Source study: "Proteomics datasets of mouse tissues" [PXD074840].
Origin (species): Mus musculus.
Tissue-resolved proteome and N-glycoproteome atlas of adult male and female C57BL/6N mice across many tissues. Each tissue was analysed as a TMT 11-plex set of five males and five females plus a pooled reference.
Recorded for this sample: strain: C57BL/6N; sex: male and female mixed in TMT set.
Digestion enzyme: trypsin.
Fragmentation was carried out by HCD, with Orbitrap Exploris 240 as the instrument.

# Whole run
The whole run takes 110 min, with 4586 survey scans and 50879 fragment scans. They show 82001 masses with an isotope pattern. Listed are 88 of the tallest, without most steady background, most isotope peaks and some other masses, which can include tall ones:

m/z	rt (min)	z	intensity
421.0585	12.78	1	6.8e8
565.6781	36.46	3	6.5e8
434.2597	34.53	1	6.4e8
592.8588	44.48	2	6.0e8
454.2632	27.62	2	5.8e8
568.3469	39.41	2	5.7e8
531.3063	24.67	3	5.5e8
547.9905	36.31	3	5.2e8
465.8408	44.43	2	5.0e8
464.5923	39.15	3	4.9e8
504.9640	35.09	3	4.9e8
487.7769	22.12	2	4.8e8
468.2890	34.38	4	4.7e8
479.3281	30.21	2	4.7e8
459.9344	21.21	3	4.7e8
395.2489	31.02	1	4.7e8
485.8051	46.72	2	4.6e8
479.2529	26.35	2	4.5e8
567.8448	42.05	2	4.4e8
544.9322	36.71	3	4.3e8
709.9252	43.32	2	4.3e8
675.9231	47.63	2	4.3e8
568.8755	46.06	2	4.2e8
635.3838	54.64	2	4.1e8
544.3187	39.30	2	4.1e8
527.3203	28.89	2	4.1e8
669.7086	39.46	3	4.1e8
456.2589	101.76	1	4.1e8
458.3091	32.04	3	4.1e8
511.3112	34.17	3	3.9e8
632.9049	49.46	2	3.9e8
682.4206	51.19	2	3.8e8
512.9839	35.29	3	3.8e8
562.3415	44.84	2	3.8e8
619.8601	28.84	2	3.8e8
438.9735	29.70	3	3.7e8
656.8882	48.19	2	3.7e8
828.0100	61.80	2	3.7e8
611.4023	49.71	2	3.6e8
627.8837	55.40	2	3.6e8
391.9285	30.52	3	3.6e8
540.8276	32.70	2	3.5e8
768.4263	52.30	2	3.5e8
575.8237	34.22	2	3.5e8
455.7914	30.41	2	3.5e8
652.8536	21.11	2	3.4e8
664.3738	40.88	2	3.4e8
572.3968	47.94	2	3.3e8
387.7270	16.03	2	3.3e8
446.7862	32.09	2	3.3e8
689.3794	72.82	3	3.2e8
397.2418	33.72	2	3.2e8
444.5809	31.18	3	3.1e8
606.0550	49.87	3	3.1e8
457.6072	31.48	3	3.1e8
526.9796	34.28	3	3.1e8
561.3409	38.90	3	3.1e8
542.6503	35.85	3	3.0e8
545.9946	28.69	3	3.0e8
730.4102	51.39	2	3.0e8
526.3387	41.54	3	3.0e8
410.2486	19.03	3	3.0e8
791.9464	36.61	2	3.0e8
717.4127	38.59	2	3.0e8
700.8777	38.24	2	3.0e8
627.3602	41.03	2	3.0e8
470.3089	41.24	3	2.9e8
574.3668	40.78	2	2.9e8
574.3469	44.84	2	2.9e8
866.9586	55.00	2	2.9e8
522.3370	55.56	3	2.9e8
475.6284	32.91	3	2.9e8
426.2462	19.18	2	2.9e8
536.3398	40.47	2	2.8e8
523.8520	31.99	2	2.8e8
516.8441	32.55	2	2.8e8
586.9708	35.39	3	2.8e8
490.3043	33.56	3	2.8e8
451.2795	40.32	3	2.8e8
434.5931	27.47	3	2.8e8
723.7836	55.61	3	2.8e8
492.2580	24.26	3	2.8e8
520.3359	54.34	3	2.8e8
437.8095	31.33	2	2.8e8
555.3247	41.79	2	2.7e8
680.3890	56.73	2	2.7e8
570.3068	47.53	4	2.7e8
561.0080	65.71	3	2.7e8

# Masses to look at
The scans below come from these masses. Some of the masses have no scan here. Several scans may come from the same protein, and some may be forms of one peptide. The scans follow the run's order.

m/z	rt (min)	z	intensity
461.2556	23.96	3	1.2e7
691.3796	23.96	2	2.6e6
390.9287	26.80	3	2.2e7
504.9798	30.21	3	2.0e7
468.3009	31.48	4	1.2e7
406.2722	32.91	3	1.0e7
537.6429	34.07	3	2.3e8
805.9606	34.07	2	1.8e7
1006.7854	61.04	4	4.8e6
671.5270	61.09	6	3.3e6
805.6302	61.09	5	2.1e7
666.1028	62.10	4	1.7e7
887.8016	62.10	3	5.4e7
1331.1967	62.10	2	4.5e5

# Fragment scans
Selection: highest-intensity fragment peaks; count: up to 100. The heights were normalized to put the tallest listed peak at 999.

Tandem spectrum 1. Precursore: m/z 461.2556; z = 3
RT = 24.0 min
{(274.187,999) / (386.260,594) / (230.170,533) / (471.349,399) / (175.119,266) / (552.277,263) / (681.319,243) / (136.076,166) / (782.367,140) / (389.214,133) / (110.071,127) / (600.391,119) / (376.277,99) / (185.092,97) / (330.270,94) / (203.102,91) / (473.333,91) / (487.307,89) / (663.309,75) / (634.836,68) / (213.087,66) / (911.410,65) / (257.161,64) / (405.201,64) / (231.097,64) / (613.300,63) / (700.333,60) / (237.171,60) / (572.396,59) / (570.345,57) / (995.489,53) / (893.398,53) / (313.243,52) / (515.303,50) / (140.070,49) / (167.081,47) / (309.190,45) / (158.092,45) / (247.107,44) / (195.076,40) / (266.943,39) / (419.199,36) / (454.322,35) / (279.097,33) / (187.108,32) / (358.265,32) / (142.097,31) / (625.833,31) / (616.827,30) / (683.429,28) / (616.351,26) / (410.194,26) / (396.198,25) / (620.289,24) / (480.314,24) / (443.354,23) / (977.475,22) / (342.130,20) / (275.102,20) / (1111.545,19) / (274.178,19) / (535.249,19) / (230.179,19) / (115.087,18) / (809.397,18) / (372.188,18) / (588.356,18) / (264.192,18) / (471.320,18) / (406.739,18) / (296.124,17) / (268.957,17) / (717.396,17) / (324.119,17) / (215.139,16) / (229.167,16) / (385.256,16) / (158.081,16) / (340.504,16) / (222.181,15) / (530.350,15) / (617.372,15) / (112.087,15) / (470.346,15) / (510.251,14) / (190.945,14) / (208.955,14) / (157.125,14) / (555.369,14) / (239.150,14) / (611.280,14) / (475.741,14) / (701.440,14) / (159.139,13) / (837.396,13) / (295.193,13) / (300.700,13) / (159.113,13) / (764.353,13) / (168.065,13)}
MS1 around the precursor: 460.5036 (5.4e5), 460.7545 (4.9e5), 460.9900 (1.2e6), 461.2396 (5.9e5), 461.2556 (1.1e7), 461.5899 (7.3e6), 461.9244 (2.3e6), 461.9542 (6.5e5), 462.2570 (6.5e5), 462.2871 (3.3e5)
Top candidate: LK[TMT6plex]ETEYDVR [99%]
Peak labels: 112.087: R-NH3 immonium; 136.076: Y immonium; 158.092: y1-NH3; 175.119: y1; 203.102: internal ET-CO; 213.087: internal ET-H2O; 230.170: intact tag; 231.097: internal ET; 257.161: y2-NH3; 274.187: y2; 279.097: internal YD; 300.700: b3 2+; 372.188: y3-NH3; 389.214: y3; 406.739: b5-H2O 2+; 443.354: a2; 454.322: b2-NH3; 471.349: b2; 487.307: internal K[TMT6plex]E; 535.249: y4-NH3; 552.277: y4; 570.345: internal K[TMT6plex]ET-H2O; 572.396: a3; 588.356: internal K[TMT6plex]ET; 600.391: b3; 625.833: y8-H2O 2+; 634.836: y8 2+; 663.309: y5-H2O; 681.319: y5; 683.429: b4-H2O; 701.440: b4; 717.396: internal K[TMT6plex]ETE; 764.353: y6-H2O; 782.367: y6; 893.398: y7-H2O; 911.410: y7

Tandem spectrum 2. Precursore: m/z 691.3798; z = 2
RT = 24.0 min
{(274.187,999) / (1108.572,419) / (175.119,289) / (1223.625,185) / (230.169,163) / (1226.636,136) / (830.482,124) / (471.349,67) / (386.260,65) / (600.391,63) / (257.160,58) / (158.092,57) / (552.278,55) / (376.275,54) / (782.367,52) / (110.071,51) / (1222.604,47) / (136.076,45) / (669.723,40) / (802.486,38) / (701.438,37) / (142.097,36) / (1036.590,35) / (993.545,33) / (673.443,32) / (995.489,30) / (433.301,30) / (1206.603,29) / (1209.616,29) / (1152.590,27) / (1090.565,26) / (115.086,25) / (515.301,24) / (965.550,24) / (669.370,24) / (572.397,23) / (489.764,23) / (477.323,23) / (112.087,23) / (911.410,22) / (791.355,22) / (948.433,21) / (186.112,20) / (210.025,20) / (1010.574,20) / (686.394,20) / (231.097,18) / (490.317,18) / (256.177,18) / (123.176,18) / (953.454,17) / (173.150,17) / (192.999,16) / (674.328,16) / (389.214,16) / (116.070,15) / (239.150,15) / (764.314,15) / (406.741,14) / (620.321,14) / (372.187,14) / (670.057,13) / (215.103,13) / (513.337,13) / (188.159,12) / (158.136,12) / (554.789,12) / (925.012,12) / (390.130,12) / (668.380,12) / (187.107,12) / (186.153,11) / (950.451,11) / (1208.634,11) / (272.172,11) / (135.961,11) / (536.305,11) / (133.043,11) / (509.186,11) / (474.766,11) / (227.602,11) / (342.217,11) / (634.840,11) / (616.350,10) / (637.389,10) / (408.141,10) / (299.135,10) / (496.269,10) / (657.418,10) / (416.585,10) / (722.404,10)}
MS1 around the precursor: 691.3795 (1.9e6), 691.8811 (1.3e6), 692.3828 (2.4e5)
The same neutral mass as scan 1, in a different charge state and at about the same time. The peaks in common include that scan's b4, y1, y2, y3, y4, y6, y7 and y8 2+.
Top candidate: LK[TMT6plex]ETEYDVR [99%]
Peak labels: 112.087: R-NH3 immonium; 136.076: Y immonium; 158.092: y1-NH3; 175.119: y1; 187.107: internal DV-CO; 215.103: internal DV; 230.169: intact tag; 231.097: internal ET; 256.177: y2-H2O; 257.160: y2-NH3; 274.187: y2; 342.217: b4-H2O 2+; 372.187: y3-NH3; 389.214: y3; 390.130: internal EYD-H2O; 406.741: b5-H2O 2+; 408.141: internal EYD; 471.349: b2; 509.186: internal TEYD; 552.278: y4; 554.789: b7 2+; 572.397: a3; 600.391: b3; 634.840: y8 2+; 673.443: a4; 701.438: b4; 782.367: y6; 802.486: a5; 830.482: b5; 911.410: y7; 965.550: a6; 993.545: b6; 1090.565: b7-H2O; 1108.572: b7

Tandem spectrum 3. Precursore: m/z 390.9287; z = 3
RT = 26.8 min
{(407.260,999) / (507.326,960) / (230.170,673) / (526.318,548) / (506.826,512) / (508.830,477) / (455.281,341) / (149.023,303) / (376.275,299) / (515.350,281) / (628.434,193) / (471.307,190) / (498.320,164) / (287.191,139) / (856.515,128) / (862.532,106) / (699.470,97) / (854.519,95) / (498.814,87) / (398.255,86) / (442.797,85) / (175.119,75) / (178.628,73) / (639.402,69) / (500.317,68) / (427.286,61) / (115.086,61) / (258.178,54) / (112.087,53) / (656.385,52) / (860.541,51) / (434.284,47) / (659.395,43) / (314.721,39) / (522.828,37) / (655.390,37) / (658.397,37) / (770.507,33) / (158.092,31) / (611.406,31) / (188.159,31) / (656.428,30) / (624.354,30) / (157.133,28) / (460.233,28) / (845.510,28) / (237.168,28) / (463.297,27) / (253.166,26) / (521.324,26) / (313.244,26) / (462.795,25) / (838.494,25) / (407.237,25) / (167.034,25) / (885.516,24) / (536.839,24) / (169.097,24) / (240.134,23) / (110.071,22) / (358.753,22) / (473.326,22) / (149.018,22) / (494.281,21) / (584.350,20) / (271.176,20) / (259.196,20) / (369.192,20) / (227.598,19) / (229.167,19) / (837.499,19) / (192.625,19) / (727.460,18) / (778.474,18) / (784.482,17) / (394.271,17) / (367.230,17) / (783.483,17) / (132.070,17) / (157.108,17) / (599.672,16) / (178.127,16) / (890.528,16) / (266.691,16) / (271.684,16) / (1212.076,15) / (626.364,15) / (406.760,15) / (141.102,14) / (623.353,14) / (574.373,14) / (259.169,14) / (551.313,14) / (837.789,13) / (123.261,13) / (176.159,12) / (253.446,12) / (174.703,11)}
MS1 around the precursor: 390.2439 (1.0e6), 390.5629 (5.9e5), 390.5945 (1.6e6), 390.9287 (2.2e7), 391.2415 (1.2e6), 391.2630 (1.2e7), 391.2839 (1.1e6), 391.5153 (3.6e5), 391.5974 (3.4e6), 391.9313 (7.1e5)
Top candidate: [TMT6plex]-GPAALRK[TMT6plex] [99%]
Peak labels: 112.087: R-NH3 immonium; 230.170: intact tag; 240.134: internal PAA; 258.178: y2-NH3 2+; 259.196: a1; 266.691: y2 2+; 287.191: b1; 314.721: y3-NH3 2+; 358.753: y4 2+; 376.275: y1; 394.271: y5 2+; 398.255: b6 2+; 427.286: a3; 434.284: y6-NH3 2+; 442.797: y6 2+; 455.281: b3; 498.320: a4; 515.350: y2-NH3; 526.318: b4; 611.406: a5; 628.434: y3-NH3; 639.402: b5; 699.470: y4-NH3; 770.507: y5-NH3; 778.474: b6-NH3

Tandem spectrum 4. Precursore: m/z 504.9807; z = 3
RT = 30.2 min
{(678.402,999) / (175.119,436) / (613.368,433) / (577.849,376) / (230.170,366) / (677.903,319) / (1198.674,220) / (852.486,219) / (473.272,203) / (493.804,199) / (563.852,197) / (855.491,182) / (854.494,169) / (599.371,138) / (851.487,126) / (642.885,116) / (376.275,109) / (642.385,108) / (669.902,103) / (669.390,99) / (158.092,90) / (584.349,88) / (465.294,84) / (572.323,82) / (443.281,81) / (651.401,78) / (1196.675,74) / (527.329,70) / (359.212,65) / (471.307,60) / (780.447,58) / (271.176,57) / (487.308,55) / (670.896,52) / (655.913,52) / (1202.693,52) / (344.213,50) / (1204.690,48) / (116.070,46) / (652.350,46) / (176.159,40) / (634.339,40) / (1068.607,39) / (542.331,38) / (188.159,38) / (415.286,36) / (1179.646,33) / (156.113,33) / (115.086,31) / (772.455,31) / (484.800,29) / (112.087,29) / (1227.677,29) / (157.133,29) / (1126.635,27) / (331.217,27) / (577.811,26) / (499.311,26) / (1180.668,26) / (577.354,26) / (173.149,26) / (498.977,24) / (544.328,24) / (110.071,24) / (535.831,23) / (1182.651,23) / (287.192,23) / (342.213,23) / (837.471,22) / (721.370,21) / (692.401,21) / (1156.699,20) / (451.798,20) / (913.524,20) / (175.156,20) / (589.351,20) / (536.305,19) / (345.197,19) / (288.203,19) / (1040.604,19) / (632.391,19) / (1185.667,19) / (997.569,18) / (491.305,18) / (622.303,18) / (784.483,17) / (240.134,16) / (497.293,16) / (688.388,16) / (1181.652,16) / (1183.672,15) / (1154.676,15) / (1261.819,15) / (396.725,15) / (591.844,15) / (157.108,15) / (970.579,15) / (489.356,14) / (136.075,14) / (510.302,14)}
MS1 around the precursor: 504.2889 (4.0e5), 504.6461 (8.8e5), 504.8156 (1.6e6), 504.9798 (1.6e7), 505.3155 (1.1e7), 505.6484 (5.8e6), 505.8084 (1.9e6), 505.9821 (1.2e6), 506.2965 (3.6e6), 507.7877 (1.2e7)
Top candidate: [TMT6plex]-GGVEK[TMT6plex]GPAALR [99%]
Peak labels: 112.087: R-NH3 immonium; 157.108: y1-H2O; 158.092: y1-NH3; 175.119: y1; 230.170: intact tag; 240.134: internal PAA; 271.176: y2-NH3; 287.192: b1; 288.203: y2; 342.213: y3-NH3; 344.213: b2; 415.286: a3; 443.281: b3; 465.294: b5 2+; 471.307: y7 2+; 484.800: b6-H2O 2+; 493.804: b6 2+; 498.977: parent-H2O 3+; 499.311: parent-H2O 3+ 13C; 510.302: y5-NH3; 527.329: y5; 535.831: y8 2+; 542.331: b7 2+; 544.328: a4; 572.323: b4; 577.849: b8 2+; 584.349: y6; 613.368: b9 2+

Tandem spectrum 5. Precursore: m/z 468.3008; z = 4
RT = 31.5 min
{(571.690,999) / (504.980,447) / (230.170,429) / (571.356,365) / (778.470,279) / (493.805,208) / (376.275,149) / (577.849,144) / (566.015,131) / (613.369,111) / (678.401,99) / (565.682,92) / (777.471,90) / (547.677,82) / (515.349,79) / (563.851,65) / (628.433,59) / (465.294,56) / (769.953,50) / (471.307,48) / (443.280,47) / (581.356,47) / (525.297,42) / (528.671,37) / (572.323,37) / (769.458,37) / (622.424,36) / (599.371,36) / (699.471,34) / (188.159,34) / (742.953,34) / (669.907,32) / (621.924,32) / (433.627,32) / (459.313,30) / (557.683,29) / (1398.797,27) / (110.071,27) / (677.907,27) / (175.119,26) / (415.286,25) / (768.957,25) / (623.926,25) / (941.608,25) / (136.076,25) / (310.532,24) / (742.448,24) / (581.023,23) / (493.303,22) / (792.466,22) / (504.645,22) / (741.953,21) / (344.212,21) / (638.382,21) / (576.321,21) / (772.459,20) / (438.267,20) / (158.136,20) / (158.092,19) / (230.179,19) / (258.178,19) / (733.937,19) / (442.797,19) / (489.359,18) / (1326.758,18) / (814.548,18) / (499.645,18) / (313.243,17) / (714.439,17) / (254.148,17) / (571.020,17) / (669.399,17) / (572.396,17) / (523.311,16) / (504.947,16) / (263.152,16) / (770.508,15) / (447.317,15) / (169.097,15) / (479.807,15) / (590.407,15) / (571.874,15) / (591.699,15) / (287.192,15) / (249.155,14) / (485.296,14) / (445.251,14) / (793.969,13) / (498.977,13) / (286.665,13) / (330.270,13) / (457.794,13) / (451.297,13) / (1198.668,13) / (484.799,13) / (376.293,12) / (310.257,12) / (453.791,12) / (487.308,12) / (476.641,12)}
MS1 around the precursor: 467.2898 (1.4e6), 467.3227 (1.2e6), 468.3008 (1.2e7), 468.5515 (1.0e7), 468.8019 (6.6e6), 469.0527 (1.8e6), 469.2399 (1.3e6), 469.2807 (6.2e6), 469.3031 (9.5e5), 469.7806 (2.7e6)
Against scan 4, the neutral mass is about 357.25 Da heavier. Recurring here: that scan's b1, b2, b3, b4, b5 2+, b6 2+, b8 2+ and b9 2+. Moved by the same mass: scan 4's y6 to 941.608 (y7 here).
Top candidate: [TMT6plex]-GGVEK[TMT6plex]GPAALRK[TMT6plex] [99%]
Peak labels: 230.170: intact tag; 258.178: y2-NH3 2+; 287.192: b1; 344.212: b2; 376.275: y1; 415.286: a3; 433.627: y8 3+; 442.797: y6 2+; 443.280: b3; 465.294: b5 2+; 471.307: y7 2+; 476.641: y9 3+; 484.799: b6-H2O 2+; 485.296: b6-NH3 2+; 493.805: b6 2+; 498.977: b11 3+; 515.349: y2-NH3; 528.671: y11 3+; 572.323: b4; 577.849: b8 2+; 613.369: b9 2+; 628.433: y3-NH3; 669.907: b10 2+; 699.471: y4-NH3; 770.508: y5-NH3; 941.608: y7

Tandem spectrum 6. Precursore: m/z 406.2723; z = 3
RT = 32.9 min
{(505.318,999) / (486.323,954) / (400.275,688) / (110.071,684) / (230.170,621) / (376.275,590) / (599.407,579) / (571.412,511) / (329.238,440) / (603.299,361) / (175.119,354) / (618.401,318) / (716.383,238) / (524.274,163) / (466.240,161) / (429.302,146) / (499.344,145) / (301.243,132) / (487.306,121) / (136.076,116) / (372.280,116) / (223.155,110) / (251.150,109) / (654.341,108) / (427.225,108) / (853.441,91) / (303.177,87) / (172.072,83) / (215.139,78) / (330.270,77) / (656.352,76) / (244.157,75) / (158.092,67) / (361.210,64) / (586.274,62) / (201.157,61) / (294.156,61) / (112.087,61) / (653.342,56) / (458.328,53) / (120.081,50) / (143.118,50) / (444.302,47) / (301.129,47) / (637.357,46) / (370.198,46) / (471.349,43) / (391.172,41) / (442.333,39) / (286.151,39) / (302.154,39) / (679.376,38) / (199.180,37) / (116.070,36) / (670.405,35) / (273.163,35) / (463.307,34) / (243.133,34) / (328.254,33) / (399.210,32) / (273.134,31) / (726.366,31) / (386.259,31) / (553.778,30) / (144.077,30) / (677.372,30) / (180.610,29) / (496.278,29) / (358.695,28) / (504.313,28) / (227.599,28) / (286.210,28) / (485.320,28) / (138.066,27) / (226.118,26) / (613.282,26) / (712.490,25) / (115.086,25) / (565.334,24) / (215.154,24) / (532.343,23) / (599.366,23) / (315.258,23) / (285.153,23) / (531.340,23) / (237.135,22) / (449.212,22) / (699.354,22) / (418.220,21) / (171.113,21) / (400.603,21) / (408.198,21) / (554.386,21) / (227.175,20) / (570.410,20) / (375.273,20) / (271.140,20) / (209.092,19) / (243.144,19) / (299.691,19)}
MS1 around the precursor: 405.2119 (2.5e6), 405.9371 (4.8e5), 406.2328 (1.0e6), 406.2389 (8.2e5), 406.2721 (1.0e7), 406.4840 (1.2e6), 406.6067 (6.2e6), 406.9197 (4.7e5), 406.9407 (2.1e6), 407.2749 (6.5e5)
Top candidate: K[TMT6plex]AGLLEK[TMT6plex] [50%]
Peak labels: 215.154: b2 2+; 230.170: intact tag; 244.157: y2-H2O 2+; 330.270: a1; 376.275: y1; 429.302: b2; 458.328: a3; 486.323: b3; 487.306: y2-H2O; 505.318: y2; 571.412: a4; 599.407: b4; 618.401: y3; 712.490: b5

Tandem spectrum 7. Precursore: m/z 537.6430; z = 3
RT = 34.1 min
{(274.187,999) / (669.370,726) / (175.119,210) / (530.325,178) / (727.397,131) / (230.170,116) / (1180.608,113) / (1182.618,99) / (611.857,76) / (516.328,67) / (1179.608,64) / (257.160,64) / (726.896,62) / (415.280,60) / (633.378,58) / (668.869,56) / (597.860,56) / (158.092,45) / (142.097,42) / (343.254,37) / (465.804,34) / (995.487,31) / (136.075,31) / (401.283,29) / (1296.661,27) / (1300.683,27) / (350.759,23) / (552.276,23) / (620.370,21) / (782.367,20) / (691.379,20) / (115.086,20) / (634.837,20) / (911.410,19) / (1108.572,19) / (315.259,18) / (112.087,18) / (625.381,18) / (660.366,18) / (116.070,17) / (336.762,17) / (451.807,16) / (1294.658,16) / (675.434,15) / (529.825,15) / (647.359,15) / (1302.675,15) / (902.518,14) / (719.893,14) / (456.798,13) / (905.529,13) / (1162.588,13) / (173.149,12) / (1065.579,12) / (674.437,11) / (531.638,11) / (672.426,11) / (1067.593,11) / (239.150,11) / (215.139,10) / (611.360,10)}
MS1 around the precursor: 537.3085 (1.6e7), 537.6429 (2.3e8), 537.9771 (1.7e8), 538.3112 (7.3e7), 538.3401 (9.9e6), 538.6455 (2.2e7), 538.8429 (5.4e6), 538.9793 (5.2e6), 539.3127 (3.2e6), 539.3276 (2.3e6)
Relative to scan 2, this peptide measures about 229.16 Da heavier. Recurring here: that scan's y1, y2, y4, y6, y7 and y8 2+. Moved by the same mass, divided by the ion's charge: scan 2's b7 2+ to 669.370.
Top candidate: [TMT6plex]-LK[TMT6plex]ETEYDVR [99%]
Peak labels: 112.087: R-NH3 immonium; 136.075: Y immonium; 158.092: y1-NH3; 175.119: y1; 230.170: intact tag; 257.160: y2-NH3; 274.187: y2; 315.259: a1; 343.254: b1; 350.759: b2 2+; 415.280: b3 2+; 456.798: b4-H2O 2+; 465.804: b4 2+; 530.325: b5 2+; 531.638: parent-H2O 3+; 552.276: y4; 611.857: b6 2+; 634.837: y8 2+; 660.366: b7-H2O 2+; 669.370: b7 2+; 782.367: y6; 911.410: y7

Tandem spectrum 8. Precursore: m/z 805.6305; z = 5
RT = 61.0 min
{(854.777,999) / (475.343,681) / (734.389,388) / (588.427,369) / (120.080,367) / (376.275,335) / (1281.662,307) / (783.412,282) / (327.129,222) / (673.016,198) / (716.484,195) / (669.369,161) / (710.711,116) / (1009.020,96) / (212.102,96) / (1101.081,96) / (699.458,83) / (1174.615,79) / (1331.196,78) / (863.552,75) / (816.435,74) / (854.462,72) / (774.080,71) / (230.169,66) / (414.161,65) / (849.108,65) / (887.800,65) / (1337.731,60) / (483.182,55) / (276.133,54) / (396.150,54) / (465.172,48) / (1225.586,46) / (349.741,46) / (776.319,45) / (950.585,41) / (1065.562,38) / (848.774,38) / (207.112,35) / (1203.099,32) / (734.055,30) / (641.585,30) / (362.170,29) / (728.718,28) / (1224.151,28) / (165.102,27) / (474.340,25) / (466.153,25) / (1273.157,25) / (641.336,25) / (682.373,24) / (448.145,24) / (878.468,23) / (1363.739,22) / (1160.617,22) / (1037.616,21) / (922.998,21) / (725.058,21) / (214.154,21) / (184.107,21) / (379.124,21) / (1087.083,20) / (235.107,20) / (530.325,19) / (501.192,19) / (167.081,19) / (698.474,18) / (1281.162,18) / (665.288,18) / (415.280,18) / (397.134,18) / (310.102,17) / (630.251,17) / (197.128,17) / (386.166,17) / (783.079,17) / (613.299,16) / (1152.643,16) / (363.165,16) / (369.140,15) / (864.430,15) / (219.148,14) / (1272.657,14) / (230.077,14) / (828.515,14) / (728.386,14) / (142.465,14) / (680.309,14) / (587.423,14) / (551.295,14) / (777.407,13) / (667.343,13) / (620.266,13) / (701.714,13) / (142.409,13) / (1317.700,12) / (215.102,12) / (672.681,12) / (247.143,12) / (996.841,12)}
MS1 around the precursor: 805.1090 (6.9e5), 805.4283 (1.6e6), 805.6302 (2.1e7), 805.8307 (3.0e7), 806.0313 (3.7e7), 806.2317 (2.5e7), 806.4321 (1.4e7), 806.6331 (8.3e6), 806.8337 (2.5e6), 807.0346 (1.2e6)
Compared with scan 7, this peptide measures about 2413.21 Da heavier. Recurring here: that scan's b3 2+, b5 2+ and b7 2+.
Top candidate: [TMT6plex]-LK[TMT6plex]ETEYDVRDHGDLAFVDVPNDSSFQIVK[TMT6plex] [99%]
Peak labels: 120.080: F immonium; 184.107: internal PN-CO; 197.128: internal VP; 207.112: internal SF-CO; 212.102: internal PN; 215.102: internal DV; 219.148: internal FV-CO; 230.077: internal ND; 230.169: intact tag; 235.107: internal SF; 247.143: internal FV; 276.133: internal FQ; 327.129: internal PND; 362.170: internal FVD; 363.165: internal SFQ; 376.275: y1; 414.161: internal PNDS; 415.280: b3 2+; 475.343: y2; 501.192: internal PNDSS; 530.325: b5 2+; 588.427: y3; 669.369: b7 2+; 673.016: b13 3+; 682.373: y10 2+; 698.474: y4-H2O; 699.458: y4-NH3; 710.711: b14 3+; 716.484: y4; 734.389: b15 3+; 783.412: b16 3+; 816.435: b17 3+; 854.462: b10 2+; 854.777: b18 3+; 863.552: y5; 887.800: b19 3+; 922.998: b11 2+; 950.585: y6; 1009.020: b13 2+; 1037.616: y7; 1065.562: b14 2+; 1101.081: b15 2+; 1152.643: y8; 1174.615: b16 2+; 1224.151: b17 2+; 1272.657: b18-H2O 2+; 1273.157: b18-NH3 2+; 1281.662: b18 2+; 1331.196: b19 2+; 1337.731: b7; 1363.739: y10

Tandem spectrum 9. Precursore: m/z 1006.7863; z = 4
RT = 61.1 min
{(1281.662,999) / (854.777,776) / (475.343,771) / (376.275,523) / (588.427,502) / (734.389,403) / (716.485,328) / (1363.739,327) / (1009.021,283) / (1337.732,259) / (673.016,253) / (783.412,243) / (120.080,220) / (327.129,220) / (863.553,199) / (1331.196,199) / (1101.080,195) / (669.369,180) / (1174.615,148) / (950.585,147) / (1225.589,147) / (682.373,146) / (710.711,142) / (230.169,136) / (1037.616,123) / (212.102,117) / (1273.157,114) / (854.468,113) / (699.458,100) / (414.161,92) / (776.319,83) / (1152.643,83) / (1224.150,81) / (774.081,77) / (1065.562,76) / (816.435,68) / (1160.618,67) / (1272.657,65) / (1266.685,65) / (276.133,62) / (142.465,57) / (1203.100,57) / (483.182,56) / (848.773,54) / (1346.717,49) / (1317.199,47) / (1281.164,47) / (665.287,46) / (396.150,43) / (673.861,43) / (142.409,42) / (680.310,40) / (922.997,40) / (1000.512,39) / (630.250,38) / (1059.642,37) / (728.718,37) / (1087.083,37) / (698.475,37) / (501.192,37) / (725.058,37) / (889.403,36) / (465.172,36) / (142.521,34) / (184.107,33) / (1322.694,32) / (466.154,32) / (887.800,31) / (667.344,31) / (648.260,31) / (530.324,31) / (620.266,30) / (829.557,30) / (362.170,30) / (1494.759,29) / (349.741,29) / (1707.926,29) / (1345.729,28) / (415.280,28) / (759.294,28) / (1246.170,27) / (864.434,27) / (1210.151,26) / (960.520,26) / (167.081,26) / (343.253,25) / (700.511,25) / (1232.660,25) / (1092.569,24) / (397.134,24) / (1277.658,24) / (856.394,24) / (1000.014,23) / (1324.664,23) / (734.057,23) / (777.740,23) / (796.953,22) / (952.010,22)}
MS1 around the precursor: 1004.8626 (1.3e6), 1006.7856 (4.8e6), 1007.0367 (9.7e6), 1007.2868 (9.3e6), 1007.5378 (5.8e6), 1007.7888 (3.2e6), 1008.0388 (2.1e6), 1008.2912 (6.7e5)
The same neutral mass as scan 8, in a different charge state and at about the same time. Shared peaks include scan 8's y3, y4, y5, y6, y7, y8, y10 and y10 2+.
Top candidate: [TMT6plex]-LK[TMT6plex]ETEYDVRDHGDLAFVDVPNDSSFQIVK[TMT6plex] [99%]
Peak labels: 120.080: F immonium; 184.107: internal PN-CO; 212.102: internal PN; 230.169: intact tag; 276.133: internal FQ; 327.129: internal PND; 343.253: b1; 362.170: internal FVD; 376.275: y1; 414.161: internal PNDS; 415.280: b3 2+; 475.343: y2; 501.192: internal PNDSS; 530.324: b5 2+; 588.427: y3; 648.260: internal PNDSSF; 669.369: b7 2+; 673.016: b13 3+; 673.861: y10-NH3 2+; 682.373: y10 2+; 698.475: y4-H2O; 699.458: y4-NH3; 700.511: b2; 710.711: b14 3+; 716.485: y4; 734.389: b15 3+; 783.412: b16 3+; 796.953: b9 2+; 816.435: b17 3+; 829.557: b3; 854.468: b10 2+; 854.777: b18 3+; 863.553: y5; 887.800: b19 3+; 922.997: b11 2+; 950.585: y6; 1000.014: b13-H2O 2+; 1000.512: b13-NH3 2+; 1009.021: b13 2+; 1037.616: y7; 1059.642: b5; 1065.562: b14 2+; 1092.569: b15-NH3 2+; 1101.080: b15 2+; 1152.643: y8; 1174.615: b16 2+; 1224.150: b17 2+; 1266.685: y9; 1272.657: b18-H2O 2+; 1273.157: b18-NH3 2+; 1281.662: b18 2+; 1322.694: b19-NH3 2+; 1331.196: b19 2+; 1337.732: b7; 1345.729: y10-H2O; 1346.717: y10-NH3; 1363.739: y10; 1707.926: b10

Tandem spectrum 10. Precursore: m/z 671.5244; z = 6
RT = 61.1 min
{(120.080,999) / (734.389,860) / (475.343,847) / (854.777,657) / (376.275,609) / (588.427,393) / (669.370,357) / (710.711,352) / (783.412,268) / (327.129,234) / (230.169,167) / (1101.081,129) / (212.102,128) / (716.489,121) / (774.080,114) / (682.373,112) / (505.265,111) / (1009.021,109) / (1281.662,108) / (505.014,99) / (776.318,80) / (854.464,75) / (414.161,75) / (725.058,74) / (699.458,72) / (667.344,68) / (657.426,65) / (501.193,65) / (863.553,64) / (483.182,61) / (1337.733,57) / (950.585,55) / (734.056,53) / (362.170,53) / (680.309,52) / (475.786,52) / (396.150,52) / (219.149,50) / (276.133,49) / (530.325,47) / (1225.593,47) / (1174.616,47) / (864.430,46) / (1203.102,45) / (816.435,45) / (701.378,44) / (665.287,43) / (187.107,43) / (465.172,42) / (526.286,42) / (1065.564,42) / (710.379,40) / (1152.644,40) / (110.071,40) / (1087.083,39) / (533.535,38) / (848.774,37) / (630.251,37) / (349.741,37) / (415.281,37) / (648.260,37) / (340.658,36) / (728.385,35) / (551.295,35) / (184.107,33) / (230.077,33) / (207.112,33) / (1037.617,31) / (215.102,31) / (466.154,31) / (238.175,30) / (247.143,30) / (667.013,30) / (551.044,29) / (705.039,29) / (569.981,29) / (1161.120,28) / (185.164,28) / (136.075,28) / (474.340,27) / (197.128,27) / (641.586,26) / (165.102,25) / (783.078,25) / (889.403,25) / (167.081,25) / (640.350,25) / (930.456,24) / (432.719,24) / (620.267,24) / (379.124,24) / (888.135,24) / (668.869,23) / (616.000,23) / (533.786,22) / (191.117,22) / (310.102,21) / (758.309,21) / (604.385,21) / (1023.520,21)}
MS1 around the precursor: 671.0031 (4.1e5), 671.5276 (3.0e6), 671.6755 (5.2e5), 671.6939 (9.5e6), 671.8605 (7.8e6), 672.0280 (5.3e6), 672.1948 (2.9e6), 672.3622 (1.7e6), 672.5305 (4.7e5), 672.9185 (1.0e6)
Same neutral mass as scan 9, at another charge and at about the same time. Recurring here: that scan's y2, y3, y4, y5, y6, y7, y8 and y10 2+.
Top candidate: [TMT6plex]-LK[TMT6plex]ETEYDVRDHGDLAFVDVPNDSSFQIVK[TMT6plex] [99%]
Peak labels: 110.071: H immonium; 120.080: F immonium; 136.075: Y immonium; 184.107: internal PN-CO; 187.107: internal DV-CO; 197.128: internal VP; 212.102: internal PN; 215.102: internal DV; 219.149: internal FV-CO; 230.077: internal ND; 230.169: intact tag; 238.175: y2 2+; 247.143: internal FV; 276.133: internal FQ; 327.129: internal PND; 362.170: internal FVD; 376.275: y1; 414.161: internal PNDS; 415.281: b3 2+; 475.343: y2; 501.193: internal PNDSS; 530.325: b5 2+; 569.981: b10 3+; 588.427: y3; 648.260: internal PNDSSF; 669.370: b7 2+; 682.373: y10 2+; 699.458: y4-NH3; 710.711: b14 3+; 716.489: y4; 734.389: b15 3+; 783.412: b16 3+; 816.435: b17 3+; 854.464: b10 2+; 854.777: b18 3+; 863.553: y5; 950.585: y6; 1009.021: b13 2+; 1037.617: y7; 1065.564: b14 2+; 1101.081: b15 2+; 1152.644: y8; 1174.616: b16 2+; 1281.662: b18 2+; 1337.733: b7

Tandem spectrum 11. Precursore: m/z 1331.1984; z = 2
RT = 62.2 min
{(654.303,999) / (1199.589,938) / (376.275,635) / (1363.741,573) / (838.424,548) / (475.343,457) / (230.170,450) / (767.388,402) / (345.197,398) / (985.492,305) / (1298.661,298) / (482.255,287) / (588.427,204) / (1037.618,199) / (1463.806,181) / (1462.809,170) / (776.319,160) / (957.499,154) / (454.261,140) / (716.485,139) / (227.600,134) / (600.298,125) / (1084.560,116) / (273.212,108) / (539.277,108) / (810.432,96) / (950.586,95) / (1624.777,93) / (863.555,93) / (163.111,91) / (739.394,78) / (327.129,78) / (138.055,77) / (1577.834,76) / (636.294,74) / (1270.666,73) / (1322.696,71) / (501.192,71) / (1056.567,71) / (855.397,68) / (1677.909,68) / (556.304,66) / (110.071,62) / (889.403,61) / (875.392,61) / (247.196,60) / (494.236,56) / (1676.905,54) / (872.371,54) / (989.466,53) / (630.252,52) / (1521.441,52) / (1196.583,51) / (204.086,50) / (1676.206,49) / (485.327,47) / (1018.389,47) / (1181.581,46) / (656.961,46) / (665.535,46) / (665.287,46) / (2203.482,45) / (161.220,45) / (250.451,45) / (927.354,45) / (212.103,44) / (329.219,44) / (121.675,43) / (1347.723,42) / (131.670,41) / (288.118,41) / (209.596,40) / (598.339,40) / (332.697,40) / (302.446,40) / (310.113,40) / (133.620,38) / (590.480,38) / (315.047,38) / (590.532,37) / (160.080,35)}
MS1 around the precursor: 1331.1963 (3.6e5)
Against scan 10, the neutral mass is about 1362.72 Da lighter. The peaks in common include scan 10's y1, y2, y3, y4, y5, y6 and y7.
Top candidate: [TMT6plex]-DHGDLAFVDVPNDSSFQIVK[TMT6plex] [99%]
Peak labels: 110.071: H immonium; 212.103: internal PN; 230.170: intact tag; 310.113: internal HGD; 327.129: internal PND; 345.197: b1; 376.275: y1; 454.261: a2; 475.343: y2; 482.255: b2; 501.192: internal PNDSS; 539.277: b3; 588.427: y3; 636.294: b4-H2O; 654.303: b4; 716.485: y4; 739.394: a5; 767.388: b5; 810.432: a6; 838.424: b6; 863.555: y5; 950.586: y6; 957.499: a7; 985.492: b7; 1037.618: y7; 1056.567: a8; 1084.560: b8; 1181.581: b9-H2O; 1199.589: b9; 1270.666: a10; 1298.661: b10; 1322.696: parent-NH3 2+; 1363.741: y10; 1462.809: y11; 1463.806: y11 13C; 1577.834: y12; 1624.777: b13; 1676.905: y13; 1677.909: y13 13C

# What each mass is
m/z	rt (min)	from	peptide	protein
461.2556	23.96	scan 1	LK[TMT6plex]ETEYDVR	Arg1
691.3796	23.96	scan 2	LK[TMT6plex]ETEYDVR	Arg1
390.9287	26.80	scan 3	[TMT6plex]-GPAALRK[TMT6plex]	Arg1
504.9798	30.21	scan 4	[TMT6plex]-GGVEK[TMT6plex]GPAALR	Arg1
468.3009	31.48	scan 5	[TMT6plex]-GGVEK[TMT6plex]GPAALRK[TMT6plex]	Arg1
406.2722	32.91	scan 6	K[TMT6plex]AGLLEK[TMT6plex] (only a guess)	Arg1, if the peptide is right
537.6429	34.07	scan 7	[TMT6plex]-LK[TMT6plex]ETEYDVR	Arg1
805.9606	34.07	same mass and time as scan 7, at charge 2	[TMT6plex]-LK[TMT6plex]ETEYDVR	Arg1
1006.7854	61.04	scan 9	[TMT6plex]-LK[TMT6plex]ETEYDVRDHGDLAFVDVPNDSSFQIVK[TMT6plex]	Arg1
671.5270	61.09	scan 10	[TMT6plex]-LK[TMT6plex]ETEYDVRDHGDLAFVDVPNDSSFQIVK[TMT6plex]	Arg1
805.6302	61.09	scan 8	[TMT6plex]-LK[TMT6plex]ETEYDVRDHGDLAFVDVPNDSSFQIVK[TMT6plex]	Arg1
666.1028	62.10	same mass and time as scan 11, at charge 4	[TMT6plex]-DHGDLAFVDVPNDSSFQIVK[TMT6plex]	Arg1
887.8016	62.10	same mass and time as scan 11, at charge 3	[TMT6plex]-DHGDLAFVDVPNDSSFQIVK[TMT6plex]	Arg1
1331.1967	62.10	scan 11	[TMT6plex]-DHGDLAFVDVPNDSSFQIVK[TMT6plex]	Arg1

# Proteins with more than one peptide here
- Scans 1, 2, 3, 4, 5, 7, 8, 9, 10 and 11: 6 peptides of Arginase-1 (Arg1, Q61176). These scans cover residues 22-33 and 40-68 of its 323 residues. Scan 6 may belong here too.